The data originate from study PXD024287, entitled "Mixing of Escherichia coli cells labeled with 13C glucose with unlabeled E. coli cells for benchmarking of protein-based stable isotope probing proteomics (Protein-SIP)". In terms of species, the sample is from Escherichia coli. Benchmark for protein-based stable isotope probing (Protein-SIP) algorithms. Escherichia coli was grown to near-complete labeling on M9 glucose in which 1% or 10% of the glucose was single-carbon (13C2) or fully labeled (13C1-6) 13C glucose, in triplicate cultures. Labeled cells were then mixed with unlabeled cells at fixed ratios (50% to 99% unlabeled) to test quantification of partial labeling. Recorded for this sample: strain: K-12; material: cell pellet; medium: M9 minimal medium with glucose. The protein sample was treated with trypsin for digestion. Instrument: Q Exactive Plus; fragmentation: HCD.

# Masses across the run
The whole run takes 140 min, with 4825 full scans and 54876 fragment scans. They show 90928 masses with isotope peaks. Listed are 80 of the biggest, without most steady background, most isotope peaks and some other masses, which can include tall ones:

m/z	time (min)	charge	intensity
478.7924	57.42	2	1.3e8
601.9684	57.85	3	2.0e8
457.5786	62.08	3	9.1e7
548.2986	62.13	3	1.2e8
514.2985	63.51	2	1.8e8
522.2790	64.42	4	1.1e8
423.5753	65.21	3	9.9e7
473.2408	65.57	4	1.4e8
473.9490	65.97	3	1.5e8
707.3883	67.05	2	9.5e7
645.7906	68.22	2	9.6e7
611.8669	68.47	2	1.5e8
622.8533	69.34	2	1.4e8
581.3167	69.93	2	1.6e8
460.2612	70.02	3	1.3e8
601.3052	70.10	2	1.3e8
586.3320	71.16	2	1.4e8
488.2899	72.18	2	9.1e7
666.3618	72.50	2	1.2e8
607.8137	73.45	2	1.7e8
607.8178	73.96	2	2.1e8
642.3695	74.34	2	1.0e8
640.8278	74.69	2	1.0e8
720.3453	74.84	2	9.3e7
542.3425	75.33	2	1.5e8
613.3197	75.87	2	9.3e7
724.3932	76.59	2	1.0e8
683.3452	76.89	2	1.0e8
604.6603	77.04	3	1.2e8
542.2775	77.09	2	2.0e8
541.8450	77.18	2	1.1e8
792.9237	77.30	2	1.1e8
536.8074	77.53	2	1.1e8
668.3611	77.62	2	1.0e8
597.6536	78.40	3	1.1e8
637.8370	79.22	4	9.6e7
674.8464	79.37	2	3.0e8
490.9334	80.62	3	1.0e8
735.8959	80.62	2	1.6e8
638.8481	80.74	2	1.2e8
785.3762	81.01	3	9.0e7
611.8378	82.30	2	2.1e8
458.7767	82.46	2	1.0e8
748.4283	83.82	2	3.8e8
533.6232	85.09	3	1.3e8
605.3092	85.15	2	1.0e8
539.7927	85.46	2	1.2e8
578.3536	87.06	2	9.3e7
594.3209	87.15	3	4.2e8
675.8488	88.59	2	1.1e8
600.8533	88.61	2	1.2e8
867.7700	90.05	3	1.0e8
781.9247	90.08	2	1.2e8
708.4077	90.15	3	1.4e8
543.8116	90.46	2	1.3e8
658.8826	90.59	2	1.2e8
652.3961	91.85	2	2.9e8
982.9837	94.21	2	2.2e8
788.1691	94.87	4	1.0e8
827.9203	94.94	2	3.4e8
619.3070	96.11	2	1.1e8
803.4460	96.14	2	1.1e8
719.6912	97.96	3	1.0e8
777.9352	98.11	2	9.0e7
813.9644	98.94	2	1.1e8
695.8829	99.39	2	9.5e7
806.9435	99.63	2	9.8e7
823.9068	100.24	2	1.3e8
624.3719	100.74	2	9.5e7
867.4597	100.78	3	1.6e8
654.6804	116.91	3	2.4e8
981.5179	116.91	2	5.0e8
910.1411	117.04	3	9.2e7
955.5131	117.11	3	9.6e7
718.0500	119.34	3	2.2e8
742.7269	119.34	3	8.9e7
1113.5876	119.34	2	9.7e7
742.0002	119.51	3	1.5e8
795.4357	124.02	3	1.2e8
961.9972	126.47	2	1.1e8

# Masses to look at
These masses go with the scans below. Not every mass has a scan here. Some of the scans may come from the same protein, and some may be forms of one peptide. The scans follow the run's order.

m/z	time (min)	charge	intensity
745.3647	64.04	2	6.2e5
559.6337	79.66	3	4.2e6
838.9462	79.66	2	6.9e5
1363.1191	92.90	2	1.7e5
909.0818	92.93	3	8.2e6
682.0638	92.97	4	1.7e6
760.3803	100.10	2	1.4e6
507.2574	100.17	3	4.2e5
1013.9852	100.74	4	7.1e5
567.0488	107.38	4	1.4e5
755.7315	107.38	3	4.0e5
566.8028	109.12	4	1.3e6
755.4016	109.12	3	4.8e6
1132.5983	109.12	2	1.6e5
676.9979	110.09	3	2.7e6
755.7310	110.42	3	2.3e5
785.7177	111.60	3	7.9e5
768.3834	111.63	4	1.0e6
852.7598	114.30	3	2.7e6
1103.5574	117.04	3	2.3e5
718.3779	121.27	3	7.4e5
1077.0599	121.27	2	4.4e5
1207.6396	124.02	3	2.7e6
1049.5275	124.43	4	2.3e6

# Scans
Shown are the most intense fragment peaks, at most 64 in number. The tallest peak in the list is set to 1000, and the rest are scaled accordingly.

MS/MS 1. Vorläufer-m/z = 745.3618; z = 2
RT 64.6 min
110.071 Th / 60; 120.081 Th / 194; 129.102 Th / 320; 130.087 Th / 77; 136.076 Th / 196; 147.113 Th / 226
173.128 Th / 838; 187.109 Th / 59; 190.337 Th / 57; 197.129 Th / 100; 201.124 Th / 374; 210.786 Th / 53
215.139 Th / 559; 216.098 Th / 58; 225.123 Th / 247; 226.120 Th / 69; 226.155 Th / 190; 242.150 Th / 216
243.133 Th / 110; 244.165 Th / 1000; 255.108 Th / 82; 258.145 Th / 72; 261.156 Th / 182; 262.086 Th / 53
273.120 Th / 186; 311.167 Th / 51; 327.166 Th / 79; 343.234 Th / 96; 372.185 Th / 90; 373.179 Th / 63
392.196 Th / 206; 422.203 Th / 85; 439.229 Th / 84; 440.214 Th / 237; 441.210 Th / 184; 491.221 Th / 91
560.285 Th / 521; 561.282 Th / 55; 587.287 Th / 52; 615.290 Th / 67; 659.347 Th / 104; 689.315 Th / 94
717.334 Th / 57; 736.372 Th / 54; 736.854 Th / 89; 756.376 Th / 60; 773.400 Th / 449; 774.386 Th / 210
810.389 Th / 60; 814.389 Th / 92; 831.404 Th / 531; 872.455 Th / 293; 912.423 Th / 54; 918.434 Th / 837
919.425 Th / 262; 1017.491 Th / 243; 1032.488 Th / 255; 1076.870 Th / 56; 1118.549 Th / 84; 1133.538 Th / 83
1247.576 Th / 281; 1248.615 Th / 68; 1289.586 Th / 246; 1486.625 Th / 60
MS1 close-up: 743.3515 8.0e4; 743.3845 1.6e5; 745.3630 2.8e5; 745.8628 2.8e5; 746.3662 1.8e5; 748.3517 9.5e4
Fragment annotation:
- y1+, 147.11
- y2+, 244.17
- y3+, 343.23
- y5+, 560.29
- y6+, 659.35
- y7+, 773.40
- y8+, 872.46
- y9+, 1032.49
- y10+, 1133.54
- y12+, 1247.58
- b2+, 243.13
- b7+, 717.33
- y1-H2O+, 129.10
- y1-NH3+, 130.09
- y2-H2O+, 226.16
- y7-NH3+, 756.38
- y12-H2O++, 615.29
- b2-H2O+, 225.12
- b5-H2O+, 440.21
- b9-H2O+, 912.42
- a2+, 215.14
- precursor-NH3++, 736.85
- VP internal, 197.13
- GGT internal, 216.10
- TC[Carbamidomethyl] internal, 262.09
Best candidate: ELGGTC[Carbamidomethyl]VNVGC[Carbamidomethyl]VPK (confidence 99%)

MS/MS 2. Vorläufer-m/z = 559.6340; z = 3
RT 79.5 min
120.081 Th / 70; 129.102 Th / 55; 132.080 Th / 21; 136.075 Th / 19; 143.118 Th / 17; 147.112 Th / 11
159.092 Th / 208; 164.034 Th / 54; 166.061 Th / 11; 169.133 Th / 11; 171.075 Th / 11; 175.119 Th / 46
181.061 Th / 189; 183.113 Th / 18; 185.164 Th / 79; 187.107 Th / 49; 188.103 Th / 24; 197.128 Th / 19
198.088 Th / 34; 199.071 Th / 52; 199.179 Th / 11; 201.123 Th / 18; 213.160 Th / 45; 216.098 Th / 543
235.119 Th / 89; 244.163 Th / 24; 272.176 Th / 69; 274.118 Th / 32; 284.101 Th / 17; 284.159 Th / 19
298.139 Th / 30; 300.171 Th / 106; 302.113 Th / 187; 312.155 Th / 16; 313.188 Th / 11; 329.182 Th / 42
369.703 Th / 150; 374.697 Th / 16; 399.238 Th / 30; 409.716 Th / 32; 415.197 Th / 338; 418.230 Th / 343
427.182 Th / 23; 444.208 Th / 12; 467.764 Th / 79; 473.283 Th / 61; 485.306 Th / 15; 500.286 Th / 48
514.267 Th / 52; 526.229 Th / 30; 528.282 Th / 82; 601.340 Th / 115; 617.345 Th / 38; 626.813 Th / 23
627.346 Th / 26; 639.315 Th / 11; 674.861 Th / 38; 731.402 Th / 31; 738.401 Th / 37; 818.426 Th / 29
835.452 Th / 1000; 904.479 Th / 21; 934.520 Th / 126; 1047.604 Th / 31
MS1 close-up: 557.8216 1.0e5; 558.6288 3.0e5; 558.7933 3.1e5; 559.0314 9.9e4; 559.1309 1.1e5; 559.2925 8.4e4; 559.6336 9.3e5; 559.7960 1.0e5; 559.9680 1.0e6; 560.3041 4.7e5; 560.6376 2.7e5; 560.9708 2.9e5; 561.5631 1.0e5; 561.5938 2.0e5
Fragment annotation:
- y1+, 175.12
- y4+, 473.28
- y5+, 601.34
- y6+, 738.40
- y6++, 369.70
- y7+, 835.45
- y7++, 418.23
- y8+, 934.52
- y8++, 467.76
- y9+, 1047.60
- y10++, 617.35
- y11++, 674.86
- y12++, 731.40
- b2+, 216.10
- b3+, 329.18
- b4+, 444.21
- y7-NH3+, 818.43
- y7-NH3++, 409.72
- b2-H2O+, 198.09
- b2-NH3+, 199.07
- b3-NH3+, 312.16
- b4-NH3+, 427.18
- a2+, 188.10
- VP-CO internal, 169.13
- LV-CO internal, 185.16
- VP internal, 197.13
- LV internal, 213.16
- PH internal, 235.12
- WL-CO internal, 272.18
- DW-CO internal, 274.12
- WL internal, 300.17
- DW internal, 302.11
- WLV internal, 399.24
- LDW internal, 415.20
- DWLV internal, 514.27
- LDWL internal, 528.28
- imm. W, 159.09
Best candidate: SQLDWLVPHQANLR (confidence 99%)

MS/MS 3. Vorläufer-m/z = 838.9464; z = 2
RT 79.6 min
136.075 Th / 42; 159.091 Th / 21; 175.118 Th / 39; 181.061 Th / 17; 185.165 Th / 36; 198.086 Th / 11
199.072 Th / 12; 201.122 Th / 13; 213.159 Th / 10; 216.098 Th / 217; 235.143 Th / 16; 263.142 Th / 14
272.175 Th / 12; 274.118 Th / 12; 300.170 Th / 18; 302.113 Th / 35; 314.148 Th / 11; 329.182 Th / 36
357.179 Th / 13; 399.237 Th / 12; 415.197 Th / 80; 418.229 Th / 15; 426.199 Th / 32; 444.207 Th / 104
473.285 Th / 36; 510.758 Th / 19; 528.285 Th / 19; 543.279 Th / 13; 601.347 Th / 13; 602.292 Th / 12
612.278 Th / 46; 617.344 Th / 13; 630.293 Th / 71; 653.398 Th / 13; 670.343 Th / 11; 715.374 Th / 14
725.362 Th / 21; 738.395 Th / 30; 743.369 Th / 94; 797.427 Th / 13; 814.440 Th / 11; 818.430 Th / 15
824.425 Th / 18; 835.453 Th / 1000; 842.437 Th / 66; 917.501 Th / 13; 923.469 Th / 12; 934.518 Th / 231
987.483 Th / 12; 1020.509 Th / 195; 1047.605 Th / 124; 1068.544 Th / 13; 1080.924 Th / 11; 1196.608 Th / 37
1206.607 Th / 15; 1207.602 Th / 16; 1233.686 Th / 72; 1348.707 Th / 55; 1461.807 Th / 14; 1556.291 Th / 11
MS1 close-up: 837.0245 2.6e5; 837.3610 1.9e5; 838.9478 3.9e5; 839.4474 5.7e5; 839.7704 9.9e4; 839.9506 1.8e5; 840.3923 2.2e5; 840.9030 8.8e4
Same neutral mass as scan 2, in a different charge state and at about the same time. The peaks in common include scan 2's y4+, y5+, y6+, y7+, y7++, y8+, y9+ and y10++.
Fragment annotation:
- y1+, 175.12
- y4+, 473.29
- y5+, 601.35
- y6+, 738.40
- y7+, 835.45
- y7++, 418.23
- y8+, 934.52
- y9+, 1047.61
- y10+, 1233.69
- y10++, 617.34
- y11+, 1348.71
- y12+, 1461.81
- b2+, 216.10
- b3+, 329.18
- b4+, 444.21
- b5+, 630.29
- b6+, 743.37
- b7+, 842.44
- y7-NH3+, 818.43
- y8-NH3+, 917.50
- b2-H2O+, 198.09
- b2-NH3+, 199.07
- b4-H2O+, 426.20
- b5-H2O+, 612.28
- b6-H2O+, 725.36
- b7-H2O+, 824.43
- a5+, 602.29
- a6+, 715.37
- a7+, 814.44
- LV-CO internal, 185.17
- LV internal, 213.16
- WL-CO internal, 272.18
- DW-CO internal, 274.12
- WL internal, 300.17
- DW internal, 302.11
- QAN internal, 314.15
- QLD internal, 357.18
- WLV internal, 399.24
- LDW internal, 415.20
- LDWL internal, 528.29
- imm. W, 159.09
Best candidate: SQLDWLVPHQANLR (confidence 99%)

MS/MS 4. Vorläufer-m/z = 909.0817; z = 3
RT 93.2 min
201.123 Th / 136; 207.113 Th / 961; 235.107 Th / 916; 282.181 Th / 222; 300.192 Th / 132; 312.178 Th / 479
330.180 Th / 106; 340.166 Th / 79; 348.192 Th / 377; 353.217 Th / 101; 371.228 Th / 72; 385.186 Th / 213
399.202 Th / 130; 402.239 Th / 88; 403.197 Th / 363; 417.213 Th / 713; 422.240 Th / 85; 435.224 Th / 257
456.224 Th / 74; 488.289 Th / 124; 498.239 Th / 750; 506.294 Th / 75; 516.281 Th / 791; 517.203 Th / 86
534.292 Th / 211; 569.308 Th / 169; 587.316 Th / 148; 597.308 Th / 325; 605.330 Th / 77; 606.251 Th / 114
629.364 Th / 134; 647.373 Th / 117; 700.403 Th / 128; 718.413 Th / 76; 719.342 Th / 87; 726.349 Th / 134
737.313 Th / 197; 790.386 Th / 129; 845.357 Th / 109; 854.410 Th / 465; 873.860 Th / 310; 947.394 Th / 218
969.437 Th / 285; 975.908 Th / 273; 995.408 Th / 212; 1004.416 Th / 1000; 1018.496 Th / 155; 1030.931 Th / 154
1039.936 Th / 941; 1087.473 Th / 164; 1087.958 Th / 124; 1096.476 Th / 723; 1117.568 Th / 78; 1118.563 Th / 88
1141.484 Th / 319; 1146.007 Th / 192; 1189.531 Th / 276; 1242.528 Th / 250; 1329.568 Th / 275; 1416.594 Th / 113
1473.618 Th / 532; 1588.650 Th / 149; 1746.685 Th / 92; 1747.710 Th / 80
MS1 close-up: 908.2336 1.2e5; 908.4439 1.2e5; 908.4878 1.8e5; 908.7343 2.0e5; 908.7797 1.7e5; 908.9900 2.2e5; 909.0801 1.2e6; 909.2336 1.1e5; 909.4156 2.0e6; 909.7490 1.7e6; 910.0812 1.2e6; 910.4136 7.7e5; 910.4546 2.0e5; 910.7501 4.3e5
Fragment annotation:
- y2+, 312.18
- y4+, 498.24
- y5+, 597.31
- y6+, 726.35
- y7+, 854.41
- y8+, 969.44
- y10+, 1141.48
- y11+, 1242.53
- y12+, 1329.57
- y13+, 1416.59
- y14+, 1473.62
- y14++, 737.31
- y15+, 1588.65
- y16++, 845.36
- y17++, 873.86
- y18++, 947.39
- y19++, 975.91
- y20++, 1004.42
- y21++, 1039.94
- y22++, 1096.48
- y23++, 1146.01
- y24++, 1189.53
- b2+, 235.11
- b3+, 348.19
- b4+, 435.22
- b5+, 534.29
- b6+, 647.37
- b7+, 718.41
- y20-H2O++, 995.41
- y21-H2O++, 1030.93
- y22-H2O++, 1087.47
- y22-NH3++, 1087.96
- b3-H2O+, 330.18
- b4-H2O+, 417.21
- b5-H2O+, 516.28
- b6-H2O+, 629.36
- b7-H2O+, 700.40
- a2+, 207.11
- a5+, 506.29
- IS internal, 201.12
- ISV-H2O internal, 282.18
- ISV internal, 300.19
- SVIA internal, 371.23
Best candidate: SFISVIAGGFGTDGSSTGDDQEVGEHR (confidence 99%)

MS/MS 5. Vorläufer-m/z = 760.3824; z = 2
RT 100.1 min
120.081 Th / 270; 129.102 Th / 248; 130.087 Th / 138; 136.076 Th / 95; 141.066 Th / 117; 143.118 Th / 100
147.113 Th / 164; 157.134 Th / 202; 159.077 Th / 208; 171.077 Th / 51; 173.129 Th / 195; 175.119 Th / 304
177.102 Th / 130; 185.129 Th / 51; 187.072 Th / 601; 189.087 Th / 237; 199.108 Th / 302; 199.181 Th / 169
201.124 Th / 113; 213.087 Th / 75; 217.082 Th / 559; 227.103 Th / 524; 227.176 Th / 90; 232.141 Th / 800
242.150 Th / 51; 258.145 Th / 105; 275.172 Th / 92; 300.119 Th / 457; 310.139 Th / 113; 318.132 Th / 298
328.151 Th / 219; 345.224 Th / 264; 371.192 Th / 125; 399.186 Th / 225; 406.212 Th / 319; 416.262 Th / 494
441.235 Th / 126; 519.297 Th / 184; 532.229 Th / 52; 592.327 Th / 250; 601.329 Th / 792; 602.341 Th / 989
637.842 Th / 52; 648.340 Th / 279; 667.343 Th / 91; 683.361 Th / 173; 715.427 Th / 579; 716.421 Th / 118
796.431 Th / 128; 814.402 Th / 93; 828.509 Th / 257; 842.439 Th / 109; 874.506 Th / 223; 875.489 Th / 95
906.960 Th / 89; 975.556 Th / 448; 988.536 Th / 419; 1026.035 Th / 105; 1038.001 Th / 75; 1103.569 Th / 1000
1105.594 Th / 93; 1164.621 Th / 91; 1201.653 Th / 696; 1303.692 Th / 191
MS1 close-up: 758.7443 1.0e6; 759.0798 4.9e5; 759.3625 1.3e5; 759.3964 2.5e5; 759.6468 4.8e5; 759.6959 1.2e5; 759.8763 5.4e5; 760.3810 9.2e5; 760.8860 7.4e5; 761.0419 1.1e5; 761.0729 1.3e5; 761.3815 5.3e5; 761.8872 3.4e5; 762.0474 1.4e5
Fragment annotation:
- y1+, 175.12
- y2+, 232.14
- y3+, 345.22
- y4+, 416.26
- y5+, 602.34
- y6+, 715.43
- y7+, 828.51
- y8+, 988.54
- y9+, 1103.57
- y11+, 1303.69
- b2+, 217.08
- b3+, 318.13
- b5+, 532.23
- b3-H2O+, 300.12
- b4-H2O+, 399.19
- a2+, 189.09
- AI-CO internal, 157.13
- TV-CO internal, 173.13
- AI internal, 185.13
- LI-CO internal, 199.18
- TV internal, 201.12
- LI internal, 227.18
- AIG internal, 242.15
Best candidate: SETVDC[Carbamidomethyl]LIWAIGR (confidence 99%)

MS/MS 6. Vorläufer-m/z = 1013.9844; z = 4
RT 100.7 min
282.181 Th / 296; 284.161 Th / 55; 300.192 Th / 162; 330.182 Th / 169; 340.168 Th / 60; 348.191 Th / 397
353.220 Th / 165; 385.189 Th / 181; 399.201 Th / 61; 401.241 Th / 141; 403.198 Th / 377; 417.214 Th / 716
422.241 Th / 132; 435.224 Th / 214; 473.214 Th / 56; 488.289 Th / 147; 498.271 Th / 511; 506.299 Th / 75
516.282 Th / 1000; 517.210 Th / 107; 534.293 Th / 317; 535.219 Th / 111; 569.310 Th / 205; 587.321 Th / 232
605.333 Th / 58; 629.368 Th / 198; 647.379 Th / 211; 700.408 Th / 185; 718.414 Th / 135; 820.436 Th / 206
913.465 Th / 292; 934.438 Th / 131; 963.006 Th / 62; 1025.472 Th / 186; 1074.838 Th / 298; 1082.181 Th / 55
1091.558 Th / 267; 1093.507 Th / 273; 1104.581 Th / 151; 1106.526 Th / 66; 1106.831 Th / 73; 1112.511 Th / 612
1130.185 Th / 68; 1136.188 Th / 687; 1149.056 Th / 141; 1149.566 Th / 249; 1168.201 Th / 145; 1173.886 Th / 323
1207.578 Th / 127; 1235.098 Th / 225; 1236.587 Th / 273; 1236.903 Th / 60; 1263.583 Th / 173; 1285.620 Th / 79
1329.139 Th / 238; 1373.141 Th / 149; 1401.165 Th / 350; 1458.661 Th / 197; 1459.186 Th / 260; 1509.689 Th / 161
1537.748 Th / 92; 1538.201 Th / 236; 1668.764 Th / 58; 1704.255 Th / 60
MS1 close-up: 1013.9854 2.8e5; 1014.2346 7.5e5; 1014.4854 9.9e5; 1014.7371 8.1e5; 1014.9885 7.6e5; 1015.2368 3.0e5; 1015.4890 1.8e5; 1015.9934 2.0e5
Against scan 4, the neutral mass is about 1327.69 Da heavier. Shared peaks include that scan's b3+, b4+, b5+, b6+ and b7+. Shifted by that mass, divided by the ion's charge: that scan's y14++ to 1401.17 (y26++ here).
Fragment annotation:
- y10+, 1104.58
- y14++, 820.44
- y16++, 913.47
- y17++, 963.01
- y19++, 1091.56
- y20++, 1149.06
- y22++, 1235.10
- y23++, 1285.62
- y24++, 1329.14
- y26++, 1401.17
- y26+++, 934.44
- y27++, 1458.66
- y29+++, 1025.47
- y31+++, 1093.51
- y32+++, 1112.51
- y33+++, 1136.19
- y34+++, 1173.89
- b3+, 348.19
- b4+, 435.22
- b5+, 534.29
- b6+, 647.38
- b7+, 718.41
- b3-H2O+, 330.18
- b4-H2O+, 417.21
- b5-H2O+, 516.28
- b6-H2O+, 629.37
- b7-H2O+, 700.41
- a5+, 506.30
- ISV-H2O internal, 282.18
- ISV internal, 300.19
- y20++ isotope, 1149.57
Best candidate: SFISVIAGGFGTDGSSTGDDQEVGEHREITAEETAELLK (confidence 90%)

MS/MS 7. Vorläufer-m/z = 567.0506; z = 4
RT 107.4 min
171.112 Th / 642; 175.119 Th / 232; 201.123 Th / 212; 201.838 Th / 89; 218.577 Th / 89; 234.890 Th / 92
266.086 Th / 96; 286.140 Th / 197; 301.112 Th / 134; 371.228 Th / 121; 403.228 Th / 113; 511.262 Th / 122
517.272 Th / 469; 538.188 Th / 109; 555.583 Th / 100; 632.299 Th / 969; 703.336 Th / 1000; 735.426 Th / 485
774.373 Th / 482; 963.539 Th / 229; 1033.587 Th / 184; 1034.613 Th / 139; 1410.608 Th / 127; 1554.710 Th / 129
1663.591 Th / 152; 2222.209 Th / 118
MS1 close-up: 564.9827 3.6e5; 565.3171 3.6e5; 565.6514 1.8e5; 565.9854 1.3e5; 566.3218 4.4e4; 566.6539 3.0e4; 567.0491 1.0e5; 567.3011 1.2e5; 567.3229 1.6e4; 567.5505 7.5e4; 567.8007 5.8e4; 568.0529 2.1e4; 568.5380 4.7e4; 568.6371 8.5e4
Fragment annotation:
- y1+, 175.12
- y3+, 403.23
- y4+, 517.27
- y5+, 632.30
- y6+, 703.34
- y7+, 774.37
- b2+, 171.11
- b4+, 371.23
- VT internal, 201.12
- AN[Deamidated]N internal, 301.11
Best candidate: VAVTELAHIVDETLAAN[Deamidated]NLDR (confidence 85%)

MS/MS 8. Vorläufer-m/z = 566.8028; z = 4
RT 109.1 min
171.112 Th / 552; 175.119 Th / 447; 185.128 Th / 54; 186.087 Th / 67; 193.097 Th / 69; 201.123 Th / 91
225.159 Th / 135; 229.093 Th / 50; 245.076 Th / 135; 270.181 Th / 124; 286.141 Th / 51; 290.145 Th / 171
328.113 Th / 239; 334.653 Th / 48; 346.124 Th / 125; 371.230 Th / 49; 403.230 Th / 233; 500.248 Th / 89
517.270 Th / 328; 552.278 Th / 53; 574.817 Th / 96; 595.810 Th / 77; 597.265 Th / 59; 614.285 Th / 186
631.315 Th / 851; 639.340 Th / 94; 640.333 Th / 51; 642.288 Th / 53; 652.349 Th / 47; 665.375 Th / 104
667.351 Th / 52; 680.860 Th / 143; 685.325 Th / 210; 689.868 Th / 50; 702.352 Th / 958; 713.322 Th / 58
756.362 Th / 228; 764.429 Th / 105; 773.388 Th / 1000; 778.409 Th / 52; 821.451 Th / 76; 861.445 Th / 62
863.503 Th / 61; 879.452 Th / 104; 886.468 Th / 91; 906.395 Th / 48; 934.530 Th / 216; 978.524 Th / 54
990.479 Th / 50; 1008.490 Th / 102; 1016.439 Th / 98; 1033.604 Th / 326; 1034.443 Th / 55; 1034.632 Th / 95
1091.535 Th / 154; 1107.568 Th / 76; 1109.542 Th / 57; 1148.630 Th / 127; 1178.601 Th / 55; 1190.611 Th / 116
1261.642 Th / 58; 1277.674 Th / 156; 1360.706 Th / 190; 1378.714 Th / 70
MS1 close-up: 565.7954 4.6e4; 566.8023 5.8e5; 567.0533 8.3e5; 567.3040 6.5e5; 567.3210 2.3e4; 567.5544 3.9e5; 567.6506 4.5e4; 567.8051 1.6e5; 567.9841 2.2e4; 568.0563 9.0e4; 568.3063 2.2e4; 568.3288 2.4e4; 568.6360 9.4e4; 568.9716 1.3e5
Against scan 7, this peptide measures about 0.99 Da lighter. Shared peaks include scan 7's b2+, b4+, y1+, y3+ and y4+. Moved by the same mass: scan 7's y5+ to 631.32, y6+ to 702.35, y7+ to 773.39.
Fragment annotation:
- y1+, 175.12
- y2+, 290.15
- y3+, 403.23
- y4+, 517.27
- y5+, 631.32
- y6+, 702.35
- y7+, 773.39
- y8+, 886.47
- b2+, 171.11
- b3+, 270.18
- b4+, 371.23
- b8+, 821.45
- b9+, 934.53
- b10+, 1033.60
- b11+, 1148.63
- b11++, 574.82
- b12+, 1277.67
- b12++, 639.34
- b13+, 1378.71
- b13++, 689.87
- y4-NH3+, 500.25
- y5-NH3+, 614.29
- y6-NH3+, 685.33
- y7-NH3+, 756.36
- b13-H2O+, 1360.71
- b13-H2O++, 680.86
- LA internal, 185.13
- AN internal, 186.09
- VT internal, 201.12
- NN internal, 229.09
- DE internal, 245.08
- DET-H2O internal, 328.11
- DET internal, 346.12
Best candidate: VAVTELAHIVDETLAANNLDR (confidence 99%)

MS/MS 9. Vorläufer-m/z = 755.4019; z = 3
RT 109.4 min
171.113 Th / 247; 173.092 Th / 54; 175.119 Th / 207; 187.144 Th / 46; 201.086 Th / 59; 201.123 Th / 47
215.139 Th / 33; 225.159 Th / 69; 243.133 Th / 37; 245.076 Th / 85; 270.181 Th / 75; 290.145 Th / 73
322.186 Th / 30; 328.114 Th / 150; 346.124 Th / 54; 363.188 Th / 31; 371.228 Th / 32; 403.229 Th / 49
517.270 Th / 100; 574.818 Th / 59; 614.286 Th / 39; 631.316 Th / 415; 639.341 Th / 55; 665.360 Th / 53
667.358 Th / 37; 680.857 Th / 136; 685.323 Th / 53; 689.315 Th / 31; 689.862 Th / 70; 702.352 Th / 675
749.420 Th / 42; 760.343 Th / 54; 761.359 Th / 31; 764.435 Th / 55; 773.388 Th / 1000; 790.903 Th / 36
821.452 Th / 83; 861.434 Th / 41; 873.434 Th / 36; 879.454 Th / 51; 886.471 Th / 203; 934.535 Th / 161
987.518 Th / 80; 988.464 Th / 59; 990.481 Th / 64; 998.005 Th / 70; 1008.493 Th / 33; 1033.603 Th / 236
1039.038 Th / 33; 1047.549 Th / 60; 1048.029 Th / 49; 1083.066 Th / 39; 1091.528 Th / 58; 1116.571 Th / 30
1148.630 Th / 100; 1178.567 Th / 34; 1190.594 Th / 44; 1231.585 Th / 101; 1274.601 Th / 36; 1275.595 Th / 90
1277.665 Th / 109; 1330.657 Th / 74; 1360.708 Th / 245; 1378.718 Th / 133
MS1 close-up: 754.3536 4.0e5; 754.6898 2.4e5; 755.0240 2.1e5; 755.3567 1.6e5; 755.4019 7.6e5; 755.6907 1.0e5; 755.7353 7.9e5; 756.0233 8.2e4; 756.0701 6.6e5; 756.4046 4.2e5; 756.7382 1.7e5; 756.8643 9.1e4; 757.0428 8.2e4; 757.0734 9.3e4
Same neutral mass as scan 8, at another charge and at about the same time. The peaks in common include that scan's y1+, y2+, y3+, y4+, y5+, y6+, y7+ and y8+.
Fragment annotation:
- y1+, 175.12
- y2+, 290.15
- y3+, 403.23
- y4+, 517.27
- y5+, 631.32
- y6+, 702.35
- y7+, 773.39
- y8+, 886.47
- y9+, 987.52
- y10+, 1116.57
- y11+, 1231.59
- y12+, 1330.66
- y14++, 790.90
- y18++, 998.01
- y19++, 1047.55
- y20++, 1083.07
- b2+, 171.11
- b3+, 270.18
- b4+, 371.23
- b8+, 821.45
- b9+, 934.54
- b10+, 1033.60
- b11+, 1148.63
- b11++, 574.82
- b12+, 1277.67
- b12++, 639.34
- b13+, 1378.72
- b13++, 689.86
- y5-NH3+, 614.29
- y6-NH3+, 685.32
- y19-NH3++, 1039.04
- b13-H2O+, 1360.71
- b13-H2O++, 680.86
- TL-CO internal, 187.14
- VT internal, 201.12
- TL internal, 215.14
- EL internal, 243.13
- DE internal, 245.08
- LAH internal, 322.19
- DET-H2O internal, 328.11
- DET internal, 346.12
Best candidate: VAVTELAHIVDETLAANNLDR (confidence 99%)

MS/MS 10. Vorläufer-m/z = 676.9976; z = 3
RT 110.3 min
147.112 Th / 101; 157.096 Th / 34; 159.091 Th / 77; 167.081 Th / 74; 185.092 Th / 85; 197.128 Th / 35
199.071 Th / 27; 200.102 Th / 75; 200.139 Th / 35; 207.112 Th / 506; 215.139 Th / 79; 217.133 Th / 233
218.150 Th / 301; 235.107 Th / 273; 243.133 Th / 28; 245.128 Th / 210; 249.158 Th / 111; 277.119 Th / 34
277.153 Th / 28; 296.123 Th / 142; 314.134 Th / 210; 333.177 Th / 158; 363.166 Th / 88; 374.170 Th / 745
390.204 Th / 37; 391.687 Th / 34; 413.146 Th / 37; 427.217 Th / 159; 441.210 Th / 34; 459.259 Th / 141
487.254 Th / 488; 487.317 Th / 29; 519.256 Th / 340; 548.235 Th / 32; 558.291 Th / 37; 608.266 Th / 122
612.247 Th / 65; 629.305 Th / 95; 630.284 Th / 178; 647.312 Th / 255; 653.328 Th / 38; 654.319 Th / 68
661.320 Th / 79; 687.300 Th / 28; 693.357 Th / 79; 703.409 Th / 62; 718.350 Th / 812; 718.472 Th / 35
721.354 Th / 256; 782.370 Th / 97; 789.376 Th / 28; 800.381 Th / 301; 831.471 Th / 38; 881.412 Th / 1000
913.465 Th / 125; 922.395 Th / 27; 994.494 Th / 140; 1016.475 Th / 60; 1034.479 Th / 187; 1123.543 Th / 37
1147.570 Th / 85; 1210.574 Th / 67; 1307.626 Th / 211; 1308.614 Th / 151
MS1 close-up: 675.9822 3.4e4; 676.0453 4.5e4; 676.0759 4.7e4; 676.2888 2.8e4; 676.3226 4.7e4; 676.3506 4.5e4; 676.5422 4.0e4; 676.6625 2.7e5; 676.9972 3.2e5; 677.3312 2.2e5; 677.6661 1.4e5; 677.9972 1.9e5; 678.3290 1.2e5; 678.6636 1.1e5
Fragment annotation: nothing assigned
Best candidate: none found
Seems to contain ions of: YAPFEIPSEIYAQWDAK, charge 3, m/z 676.66; its peaks: y1+ 147.11, y2+ 218.15, b2+ 235.11, y3+ 333.18, y4+ 519.26, y5+ 647.31, y6+ 718.35, b6+ 721.35, y7+ 881.41, y8+ 994.49, b9+ 1034.48, y9+ 1123.54, b10+ 1147.57, y10+ 1210.57, y11+ 1307.63

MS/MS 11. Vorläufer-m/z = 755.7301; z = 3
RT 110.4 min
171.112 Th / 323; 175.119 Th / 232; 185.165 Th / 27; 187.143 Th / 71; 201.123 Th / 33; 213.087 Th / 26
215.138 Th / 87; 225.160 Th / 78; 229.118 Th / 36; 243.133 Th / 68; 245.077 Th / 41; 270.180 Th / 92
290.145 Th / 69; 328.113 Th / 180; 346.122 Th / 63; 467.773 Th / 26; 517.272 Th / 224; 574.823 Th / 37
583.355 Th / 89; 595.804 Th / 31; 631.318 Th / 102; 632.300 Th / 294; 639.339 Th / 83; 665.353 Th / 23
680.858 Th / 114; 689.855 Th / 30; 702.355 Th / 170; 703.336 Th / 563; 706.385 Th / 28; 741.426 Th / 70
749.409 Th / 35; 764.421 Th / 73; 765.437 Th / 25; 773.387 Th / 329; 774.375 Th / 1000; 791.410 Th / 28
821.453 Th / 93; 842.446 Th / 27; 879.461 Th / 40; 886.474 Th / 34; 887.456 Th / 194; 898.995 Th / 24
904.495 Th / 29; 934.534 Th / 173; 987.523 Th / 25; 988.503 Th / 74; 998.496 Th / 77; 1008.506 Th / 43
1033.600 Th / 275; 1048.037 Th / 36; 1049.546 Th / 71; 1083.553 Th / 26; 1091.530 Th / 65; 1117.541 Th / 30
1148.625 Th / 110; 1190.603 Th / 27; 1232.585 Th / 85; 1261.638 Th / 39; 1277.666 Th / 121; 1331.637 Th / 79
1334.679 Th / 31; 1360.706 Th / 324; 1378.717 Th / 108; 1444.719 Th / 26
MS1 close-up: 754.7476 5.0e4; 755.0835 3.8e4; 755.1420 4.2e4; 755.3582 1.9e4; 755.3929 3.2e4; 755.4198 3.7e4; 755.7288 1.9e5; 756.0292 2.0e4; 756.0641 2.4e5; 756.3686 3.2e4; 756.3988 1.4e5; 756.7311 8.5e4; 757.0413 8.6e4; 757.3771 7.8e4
The same neutral mass as scan 7, in a different charge state, but 3 min later. Shared peaks include that scan's b2+, y1+, y4+, y5+, y6+ and y7+.
Fragment annotation:
- y1+, 175.12
- y2+, 290.15
- y4+, 517.27
- y5+, 632.30
- y6+, 703.34
- y7+, 774.38
- y8+, 887.46
- y9+, 988.50
- y10+, 1117.54
- y11+, 1232.59
- y12+, 1331.64
- y13+, 1444.72
- y18++, 998.50
- y19++, 1048.04
- y20++, 1083.55
- b2+, 171.11
- b3+, 270.18
- b8+, 821.45
- b9+, 934.53
- b9++, 467.77
- b10+, 1033.60
- b11+, 1148.63
- b11++, 574.82
- b12+, 1277.67
- b12++, 639.34
- b13+, 1378.72
- b13++, 689.86
- b13-H2O+, 1360.71
- b13-H2O++, 680.86
- TL-CO internal, 187.14
- VT internal, 201.12
- TL internal, 215.14
- LD internal, 229.12
- EL internal, 243.13
- DE internal, 245.08
- DET-H2O internal, 328.11
- DET internal, 346.12
Best candidate: VAVTELAHIVDETLAAN[Deamidated]NLDR (confidence 95%)

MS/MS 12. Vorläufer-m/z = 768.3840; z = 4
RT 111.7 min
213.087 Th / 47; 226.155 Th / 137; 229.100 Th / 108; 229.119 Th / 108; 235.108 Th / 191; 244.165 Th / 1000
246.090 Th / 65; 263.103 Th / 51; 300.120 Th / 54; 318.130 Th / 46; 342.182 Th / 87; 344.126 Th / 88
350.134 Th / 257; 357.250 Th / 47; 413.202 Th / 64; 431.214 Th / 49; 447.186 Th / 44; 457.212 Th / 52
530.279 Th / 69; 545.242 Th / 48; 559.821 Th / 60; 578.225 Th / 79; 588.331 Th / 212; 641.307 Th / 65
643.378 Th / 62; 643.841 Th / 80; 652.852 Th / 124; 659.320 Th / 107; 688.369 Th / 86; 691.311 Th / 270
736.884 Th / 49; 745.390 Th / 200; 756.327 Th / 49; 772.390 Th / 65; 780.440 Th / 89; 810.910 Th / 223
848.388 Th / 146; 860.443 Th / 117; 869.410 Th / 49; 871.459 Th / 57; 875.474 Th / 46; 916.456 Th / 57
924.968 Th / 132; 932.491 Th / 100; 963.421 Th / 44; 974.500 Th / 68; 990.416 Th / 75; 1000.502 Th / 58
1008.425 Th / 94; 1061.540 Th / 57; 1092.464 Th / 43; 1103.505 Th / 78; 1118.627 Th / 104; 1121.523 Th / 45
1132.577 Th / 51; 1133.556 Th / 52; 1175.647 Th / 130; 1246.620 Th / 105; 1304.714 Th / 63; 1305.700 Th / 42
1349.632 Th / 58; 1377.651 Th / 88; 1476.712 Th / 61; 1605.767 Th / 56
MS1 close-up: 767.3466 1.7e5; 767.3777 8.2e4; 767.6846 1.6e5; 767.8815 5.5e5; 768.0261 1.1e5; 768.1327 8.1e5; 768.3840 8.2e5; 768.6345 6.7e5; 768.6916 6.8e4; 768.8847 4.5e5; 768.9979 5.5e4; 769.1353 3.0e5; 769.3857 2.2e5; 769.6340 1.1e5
Fragment annotation:
- y2+, 244.17
- y3+, 357.25
- y6+, 643.38
- y7+, 780.44
- y10+, 1118.63
- y10++, 559.82
- y11+, 1175.65
- y11++, 588.33
- y12++, 652.85
- y13++, 688.37
- y14++, 745.39
- y15++, 810.91
- y16++, 860.44
- y17++, 924.97
- y18++, 974.50
- b2+, 235.11
- b3+, 350.13
- b4+, 447.19
- b5+, 578.23
- b6+, 691.31
- b9+, 1008.43
- b10+, 1121.52
- b12+, 1349.63
- y2-H2O+, 226.16
- y12-H2O++, 643.84
- y14-NH3++, 736.88
- y17-NH3++, 916.46
- b9-H2O+, 990.42
- b10-H2O+, 1103.51
- DP internal, 213.09
- PM internal, 229.10
- VE internal, 229.12
- MN internal, 246.09
- FD internal, 263.10
- SET-H2O internal, 300.12
- SET internal, 318.13
- PMI internal, 342.18
- DPM internal, 344.13
- ISET internal, 431.21
- DPMI internal, 457.21
Best candidate: SFDPMISETLVEVMNAEGPQLHTNAIPK with an M+2 precursor (confidence 99%)

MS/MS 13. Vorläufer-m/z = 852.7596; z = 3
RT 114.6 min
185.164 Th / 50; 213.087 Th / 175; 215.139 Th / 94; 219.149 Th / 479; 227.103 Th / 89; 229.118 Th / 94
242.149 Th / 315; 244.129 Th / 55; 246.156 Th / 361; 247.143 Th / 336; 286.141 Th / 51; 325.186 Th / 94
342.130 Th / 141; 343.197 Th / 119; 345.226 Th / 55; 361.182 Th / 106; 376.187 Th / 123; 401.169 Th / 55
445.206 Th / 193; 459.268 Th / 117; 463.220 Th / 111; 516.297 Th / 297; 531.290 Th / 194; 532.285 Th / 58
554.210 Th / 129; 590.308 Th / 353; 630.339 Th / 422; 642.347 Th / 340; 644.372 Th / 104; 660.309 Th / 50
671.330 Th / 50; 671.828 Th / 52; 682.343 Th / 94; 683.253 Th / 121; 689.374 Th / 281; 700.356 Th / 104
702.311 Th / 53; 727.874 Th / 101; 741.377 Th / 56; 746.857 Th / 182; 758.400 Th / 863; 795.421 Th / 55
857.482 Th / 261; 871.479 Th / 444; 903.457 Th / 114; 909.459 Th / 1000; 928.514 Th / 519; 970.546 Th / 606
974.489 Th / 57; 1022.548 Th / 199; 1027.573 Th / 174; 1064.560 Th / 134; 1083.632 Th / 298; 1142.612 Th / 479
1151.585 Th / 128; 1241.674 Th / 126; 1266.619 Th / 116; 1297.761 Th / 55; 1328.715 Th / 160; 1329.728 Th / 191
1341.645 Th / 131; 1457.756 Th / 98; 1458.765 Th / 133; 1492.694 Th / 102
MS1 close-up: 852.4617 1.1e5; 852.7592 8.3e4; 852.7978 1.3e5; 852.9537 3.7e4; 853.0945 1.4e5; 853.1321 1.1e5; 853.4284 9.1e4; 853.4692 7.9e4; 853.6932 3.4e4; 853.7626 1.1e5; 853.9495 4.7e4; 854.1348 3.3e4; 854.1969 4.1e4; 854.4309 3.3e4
Fragment annotation:
- y3+, 345.23
- y4+, 459.27
- y5+, 590.31
- y6+, 689.37
- y8+, 909.46
- y9+, 1022.55
- y10+, 1151.59
- y11+, 1266.62
- y13+, 1492.69
- y13++, 746.86
- b3+, 286.14
- b4+, 401.17
- b6+, 642.35
- b10+, 1064.56
- DPE internal, 342.13
- VDK internal, 343.20
- PDPED internal, 554.21
- PDPEDE internal, 683.25
Best candidate: ADVDKLPIPDPEDELGYVMNAVR (confidence 99%)
Likely interfering peptide: FVESVDVAVNLGIDAR, charge 2, m/z 852.45; its peaks: y2+ 246.16, b2+ 247.14, y3+ 361.18, b3+ 376.19, b4+ 463.22, y5+ 531.29, y6+ 644.37, y8+ 857.48, y11+ 1142.61, y13+ 1328.72, y14+ 1457.76

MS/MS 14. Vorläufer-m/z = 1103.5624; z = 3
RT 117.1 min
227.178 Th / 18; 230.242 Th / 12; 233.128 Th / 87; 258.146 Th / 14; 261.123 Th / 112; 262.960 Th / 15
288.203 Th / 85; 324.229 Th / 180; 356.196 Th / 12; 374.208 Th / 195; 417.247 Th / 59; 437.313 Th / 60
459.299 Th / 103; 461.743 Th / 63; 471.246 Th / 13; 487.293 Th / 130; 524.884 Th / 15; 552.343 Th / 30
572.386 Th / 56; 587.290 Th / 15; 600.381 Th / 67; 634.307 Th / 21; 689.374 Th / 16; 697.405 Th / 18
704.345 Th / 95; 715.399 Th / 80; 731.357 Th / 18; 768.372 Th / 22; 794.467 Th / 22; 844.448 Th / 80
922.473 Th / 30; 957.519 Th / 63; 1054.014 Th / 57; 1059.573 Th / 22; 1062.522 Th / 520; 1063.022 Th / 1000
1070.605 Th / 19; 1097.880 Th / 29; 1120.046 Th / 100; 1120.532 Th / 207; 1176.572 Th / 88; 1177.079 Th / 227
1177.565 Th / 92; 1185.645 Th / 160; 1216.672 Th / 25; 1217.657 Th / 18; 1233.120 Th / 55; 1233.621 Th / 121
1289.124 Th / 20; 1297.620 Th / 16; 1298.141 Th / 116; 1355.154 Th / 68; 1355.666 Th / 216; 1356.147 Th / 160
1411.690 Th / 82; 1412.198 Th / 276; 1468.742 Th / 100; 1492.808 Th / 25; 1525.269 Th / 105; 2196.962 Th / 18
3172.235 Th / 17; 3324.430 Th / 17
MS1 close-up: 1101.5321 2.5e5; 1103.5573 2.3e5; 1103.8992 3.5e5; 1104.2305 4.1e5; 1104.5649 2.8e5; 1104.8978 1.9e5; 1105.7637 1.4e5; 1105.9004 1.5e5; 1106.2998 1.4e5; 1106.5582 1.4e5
Fragment annotation:
- y2+, 288.20
- y3+, 417.25
- y7+, 922.47
- y7++, 461.74
- y12++, 704.35
- y13++, 768.37
- y18++, 1062.52
- y19++, 1120.05
- y20++, 1176.57
- y21++, 1233.12
- y22++, 1297.62
- y23++, 1355.15
- y24++, 1411.69
- b2+, 261.12
- b3+, 374.21
- b4+, 487.29
- b5+, 600.38
- b6+, 715.40
- b7+, 844.45
- b8+, 957.52
- b9+, 1070.61
- b10+, 1185.65
- y9-H2O+, 1120.53
- y18-NH3++, 1054.01
- y22-NH3++, 1289.12
- b3-H2O+, 356.20
- b6-H2O+, 697.41
- a2+, 233.13
- a4+, 459.30
- precursor-NH3+++, 1097.88
- PLL internal, 324.23
- PLLL internal, 437.31
- LLDE internal, 471.25
- PLLLD internal, 552.34
- y18++ isotope, 1063.02
- y20++ isotope, 1177.08
- y21++ isotope, 1233.62
Best candidate: YPLLLDELLDPNTLYQPTATDAYRDELR (confidence 98%)

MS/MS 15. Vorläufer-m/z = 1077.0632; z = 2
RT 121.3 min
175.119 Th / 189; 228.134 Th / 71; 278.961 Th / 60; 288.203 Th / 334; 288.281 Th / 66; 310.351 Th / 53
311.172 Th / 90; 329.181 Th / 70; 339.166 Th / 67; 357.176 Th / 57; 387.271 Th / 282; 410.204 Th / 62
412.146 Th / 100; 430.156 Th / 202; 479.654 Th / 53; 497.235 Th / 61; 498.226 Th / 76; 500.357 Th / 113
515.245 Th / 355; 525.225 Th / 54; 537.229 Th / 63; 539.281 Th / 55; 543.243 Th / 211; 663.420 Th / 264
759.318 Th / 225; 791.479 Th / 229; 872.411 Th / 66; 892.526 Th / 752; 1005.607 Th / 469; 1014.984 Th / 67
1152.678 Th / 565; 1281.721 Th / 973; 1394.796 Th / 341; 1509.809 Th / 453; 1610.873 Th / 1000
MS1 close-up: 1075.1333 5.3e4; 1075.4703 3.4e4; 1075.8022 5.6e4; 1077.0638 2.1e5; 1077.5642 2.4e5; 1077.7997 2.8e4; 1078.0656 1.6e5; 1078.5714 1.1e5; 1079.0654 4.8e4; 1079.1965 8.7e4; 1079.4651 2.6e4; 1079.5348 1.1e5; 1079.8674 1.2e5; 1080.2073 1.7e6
Fragment annotation:
- y1+, 175.12
- y2+, 288.20
- y3+, 387.27
- y4+, 500.36
- y5+, 663.42
- y6+, 791.48
- y7+, 892.53
- y8+, 1005.61
- y9+, 1152.68
- y10+, 1281.72
- y11+, 1394.80
- y13+, 1610.87
- b5+, 430.16
- b6+, 543.24
- b8+, 759.32
- b9+, 872.41
- b5-H2O+, 412.15
- b6-H2O+, 525.23
- a6+, 515.25
- GGI internal, 228.13
- GGIT internal, 329.18
- EGGI internal, 357.18
Best candidate: ADEGGITDIEFITQYLVLR (confidence 99%)

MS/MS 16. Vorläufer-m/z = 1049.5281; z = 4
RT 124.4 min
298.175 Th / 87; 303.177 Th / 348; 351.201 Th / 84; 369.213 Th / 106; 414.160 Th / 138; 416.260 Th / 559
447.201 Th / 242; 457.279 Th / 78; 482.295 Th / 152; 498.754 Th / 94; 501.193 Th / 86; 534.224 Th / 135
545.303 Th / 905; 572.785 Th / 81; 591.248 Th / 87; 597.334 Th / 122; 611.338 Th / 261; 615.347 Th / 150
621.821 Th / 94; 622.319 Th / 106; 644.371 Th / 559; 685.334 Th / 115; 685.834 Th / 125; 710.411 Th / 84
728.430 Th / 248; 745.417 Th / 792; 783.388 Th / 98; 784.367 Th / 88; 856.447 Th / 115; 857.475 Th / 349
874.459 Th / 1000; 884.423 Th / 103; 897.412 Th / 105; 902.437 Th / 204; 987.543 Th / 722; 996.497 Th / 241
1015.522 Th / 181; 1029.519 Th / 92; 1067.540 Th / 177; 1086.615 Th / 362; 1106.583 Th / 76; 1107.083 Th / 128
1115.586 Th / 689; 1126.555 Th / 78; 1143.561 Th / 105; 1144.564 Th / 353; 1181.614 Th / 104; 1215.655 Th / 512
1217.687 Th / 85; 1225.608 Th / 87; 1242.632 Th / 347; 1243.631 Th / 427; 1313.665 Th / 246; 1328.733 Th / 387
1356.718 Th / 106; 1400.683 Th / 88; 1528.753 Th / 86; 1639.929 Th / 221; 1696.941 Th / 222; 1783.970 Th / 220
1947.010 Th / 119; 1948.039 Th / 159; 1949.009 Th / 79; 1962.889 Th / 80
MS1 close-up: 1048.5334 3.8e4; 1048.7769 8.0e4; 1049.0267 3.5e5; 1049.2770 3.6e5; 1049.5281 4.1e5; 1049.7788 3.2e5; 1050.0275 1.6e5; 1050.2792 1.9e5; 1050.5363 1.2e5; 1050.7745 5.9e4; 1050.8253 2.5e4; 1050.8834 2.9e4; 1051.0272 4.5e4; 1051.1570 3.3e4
Fragment annotation: nothing assigned
Best candidate: unknown

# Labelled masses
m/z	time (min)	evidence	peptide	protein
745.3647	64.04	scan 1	ELGGTC[Carbamidomethyl]VNVGC[Carbamidomethyl]VPK	gor
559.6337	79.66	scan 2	SQLDWLVPHQANLR	fabH
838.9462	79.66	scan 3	SQLDWLVPHQANLR	fabH
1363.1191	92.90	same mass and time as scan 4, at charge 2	SFISVIAGGFGTDGSSTGDDQEVGEHR	pntB
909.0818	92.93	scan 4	SFISVIAGGFGTDGSSTGDDQEVGEHR	pntB
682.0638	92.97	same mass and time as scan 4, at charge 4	SFISVIAGGFGTDGSSTGDDQEVGEHR	pntB
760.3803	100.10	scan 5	SETVDC[Carbamidomethyl]LIWAIGR	gor
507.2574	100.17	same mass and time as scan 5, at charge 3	SETVDC[Carbamidomethyl]LIWAIGR	gor
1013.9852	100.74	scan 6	SFISVIAGGFGTDGSSTGDDQEVGEHREITAEETAELLK	pntB
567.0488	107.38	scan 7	VAVTELAHIVDETLAAN[Deamidated]NLDR	fabH
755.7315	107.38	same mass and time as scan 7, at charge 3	VAVTELAHIVDETLAAN[Deamidated]NLDR	fabH
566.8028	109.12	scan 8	VAVTELAHIVDETLAANNLDR	fabH
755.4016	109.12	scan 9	VAVTELAHIVDETLAANNLDR	fabH
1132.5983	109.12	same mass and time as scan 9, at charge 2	VAVTELAHIVDETLAANNLDR	fabH
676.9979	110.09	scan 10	not assigned	-
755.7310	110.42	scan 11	VAVTELAHIVDETLAAN[Deamidated]NLDR	fabH
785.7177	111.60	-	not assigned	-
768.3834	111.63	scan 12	SFDPMISETLVEVMNAEGPQLHTNAIPK with an M+2 precursor	gor
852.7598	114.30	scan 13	ADVDKLPIPDPEDELGYVMNAVR	hemE
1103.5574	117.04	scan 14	YPLLLDELLDPNTLYQPTATDAYRDELR	glnE
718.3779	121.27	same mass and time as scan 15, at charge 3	ADEGGITDIEFITQYLVLR	glnE
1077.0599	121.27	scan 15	ADEGGITDIEFITQYLVLR	glnE
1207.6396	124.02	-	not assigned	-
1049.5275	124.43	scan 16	not assigned	-

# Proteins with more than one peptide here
- Scans 1, 5 and 12: 3 peptides of Glutathione reductase (gor, P06715). These scans cover residues 37-50, 205-232 and 251-263 of its 450 residues.
- Scans 2, 3, 7, 8, 9 and 11: 2 peptides of Beta-ketoacyl-[acyl-carrier-protein] synthase III (fabH, P0A6R2). These scans cover residues 215-249 of its 317 residues.
- Scans 4 and 6: 2 peptides of NAD(P) transhydrogenase subunit beta (pntB, P0AB69). These scans cover residues 266-304 of its 462 residues.
- Scans 14 and 15: 2 peptides of Bifunctional glutamine synthetase adenylyltransferase/adenylyl-removing enzyme (glnE, Q8XBM3). These scans cover residues 572-599 and 847-865 of its 946 residues.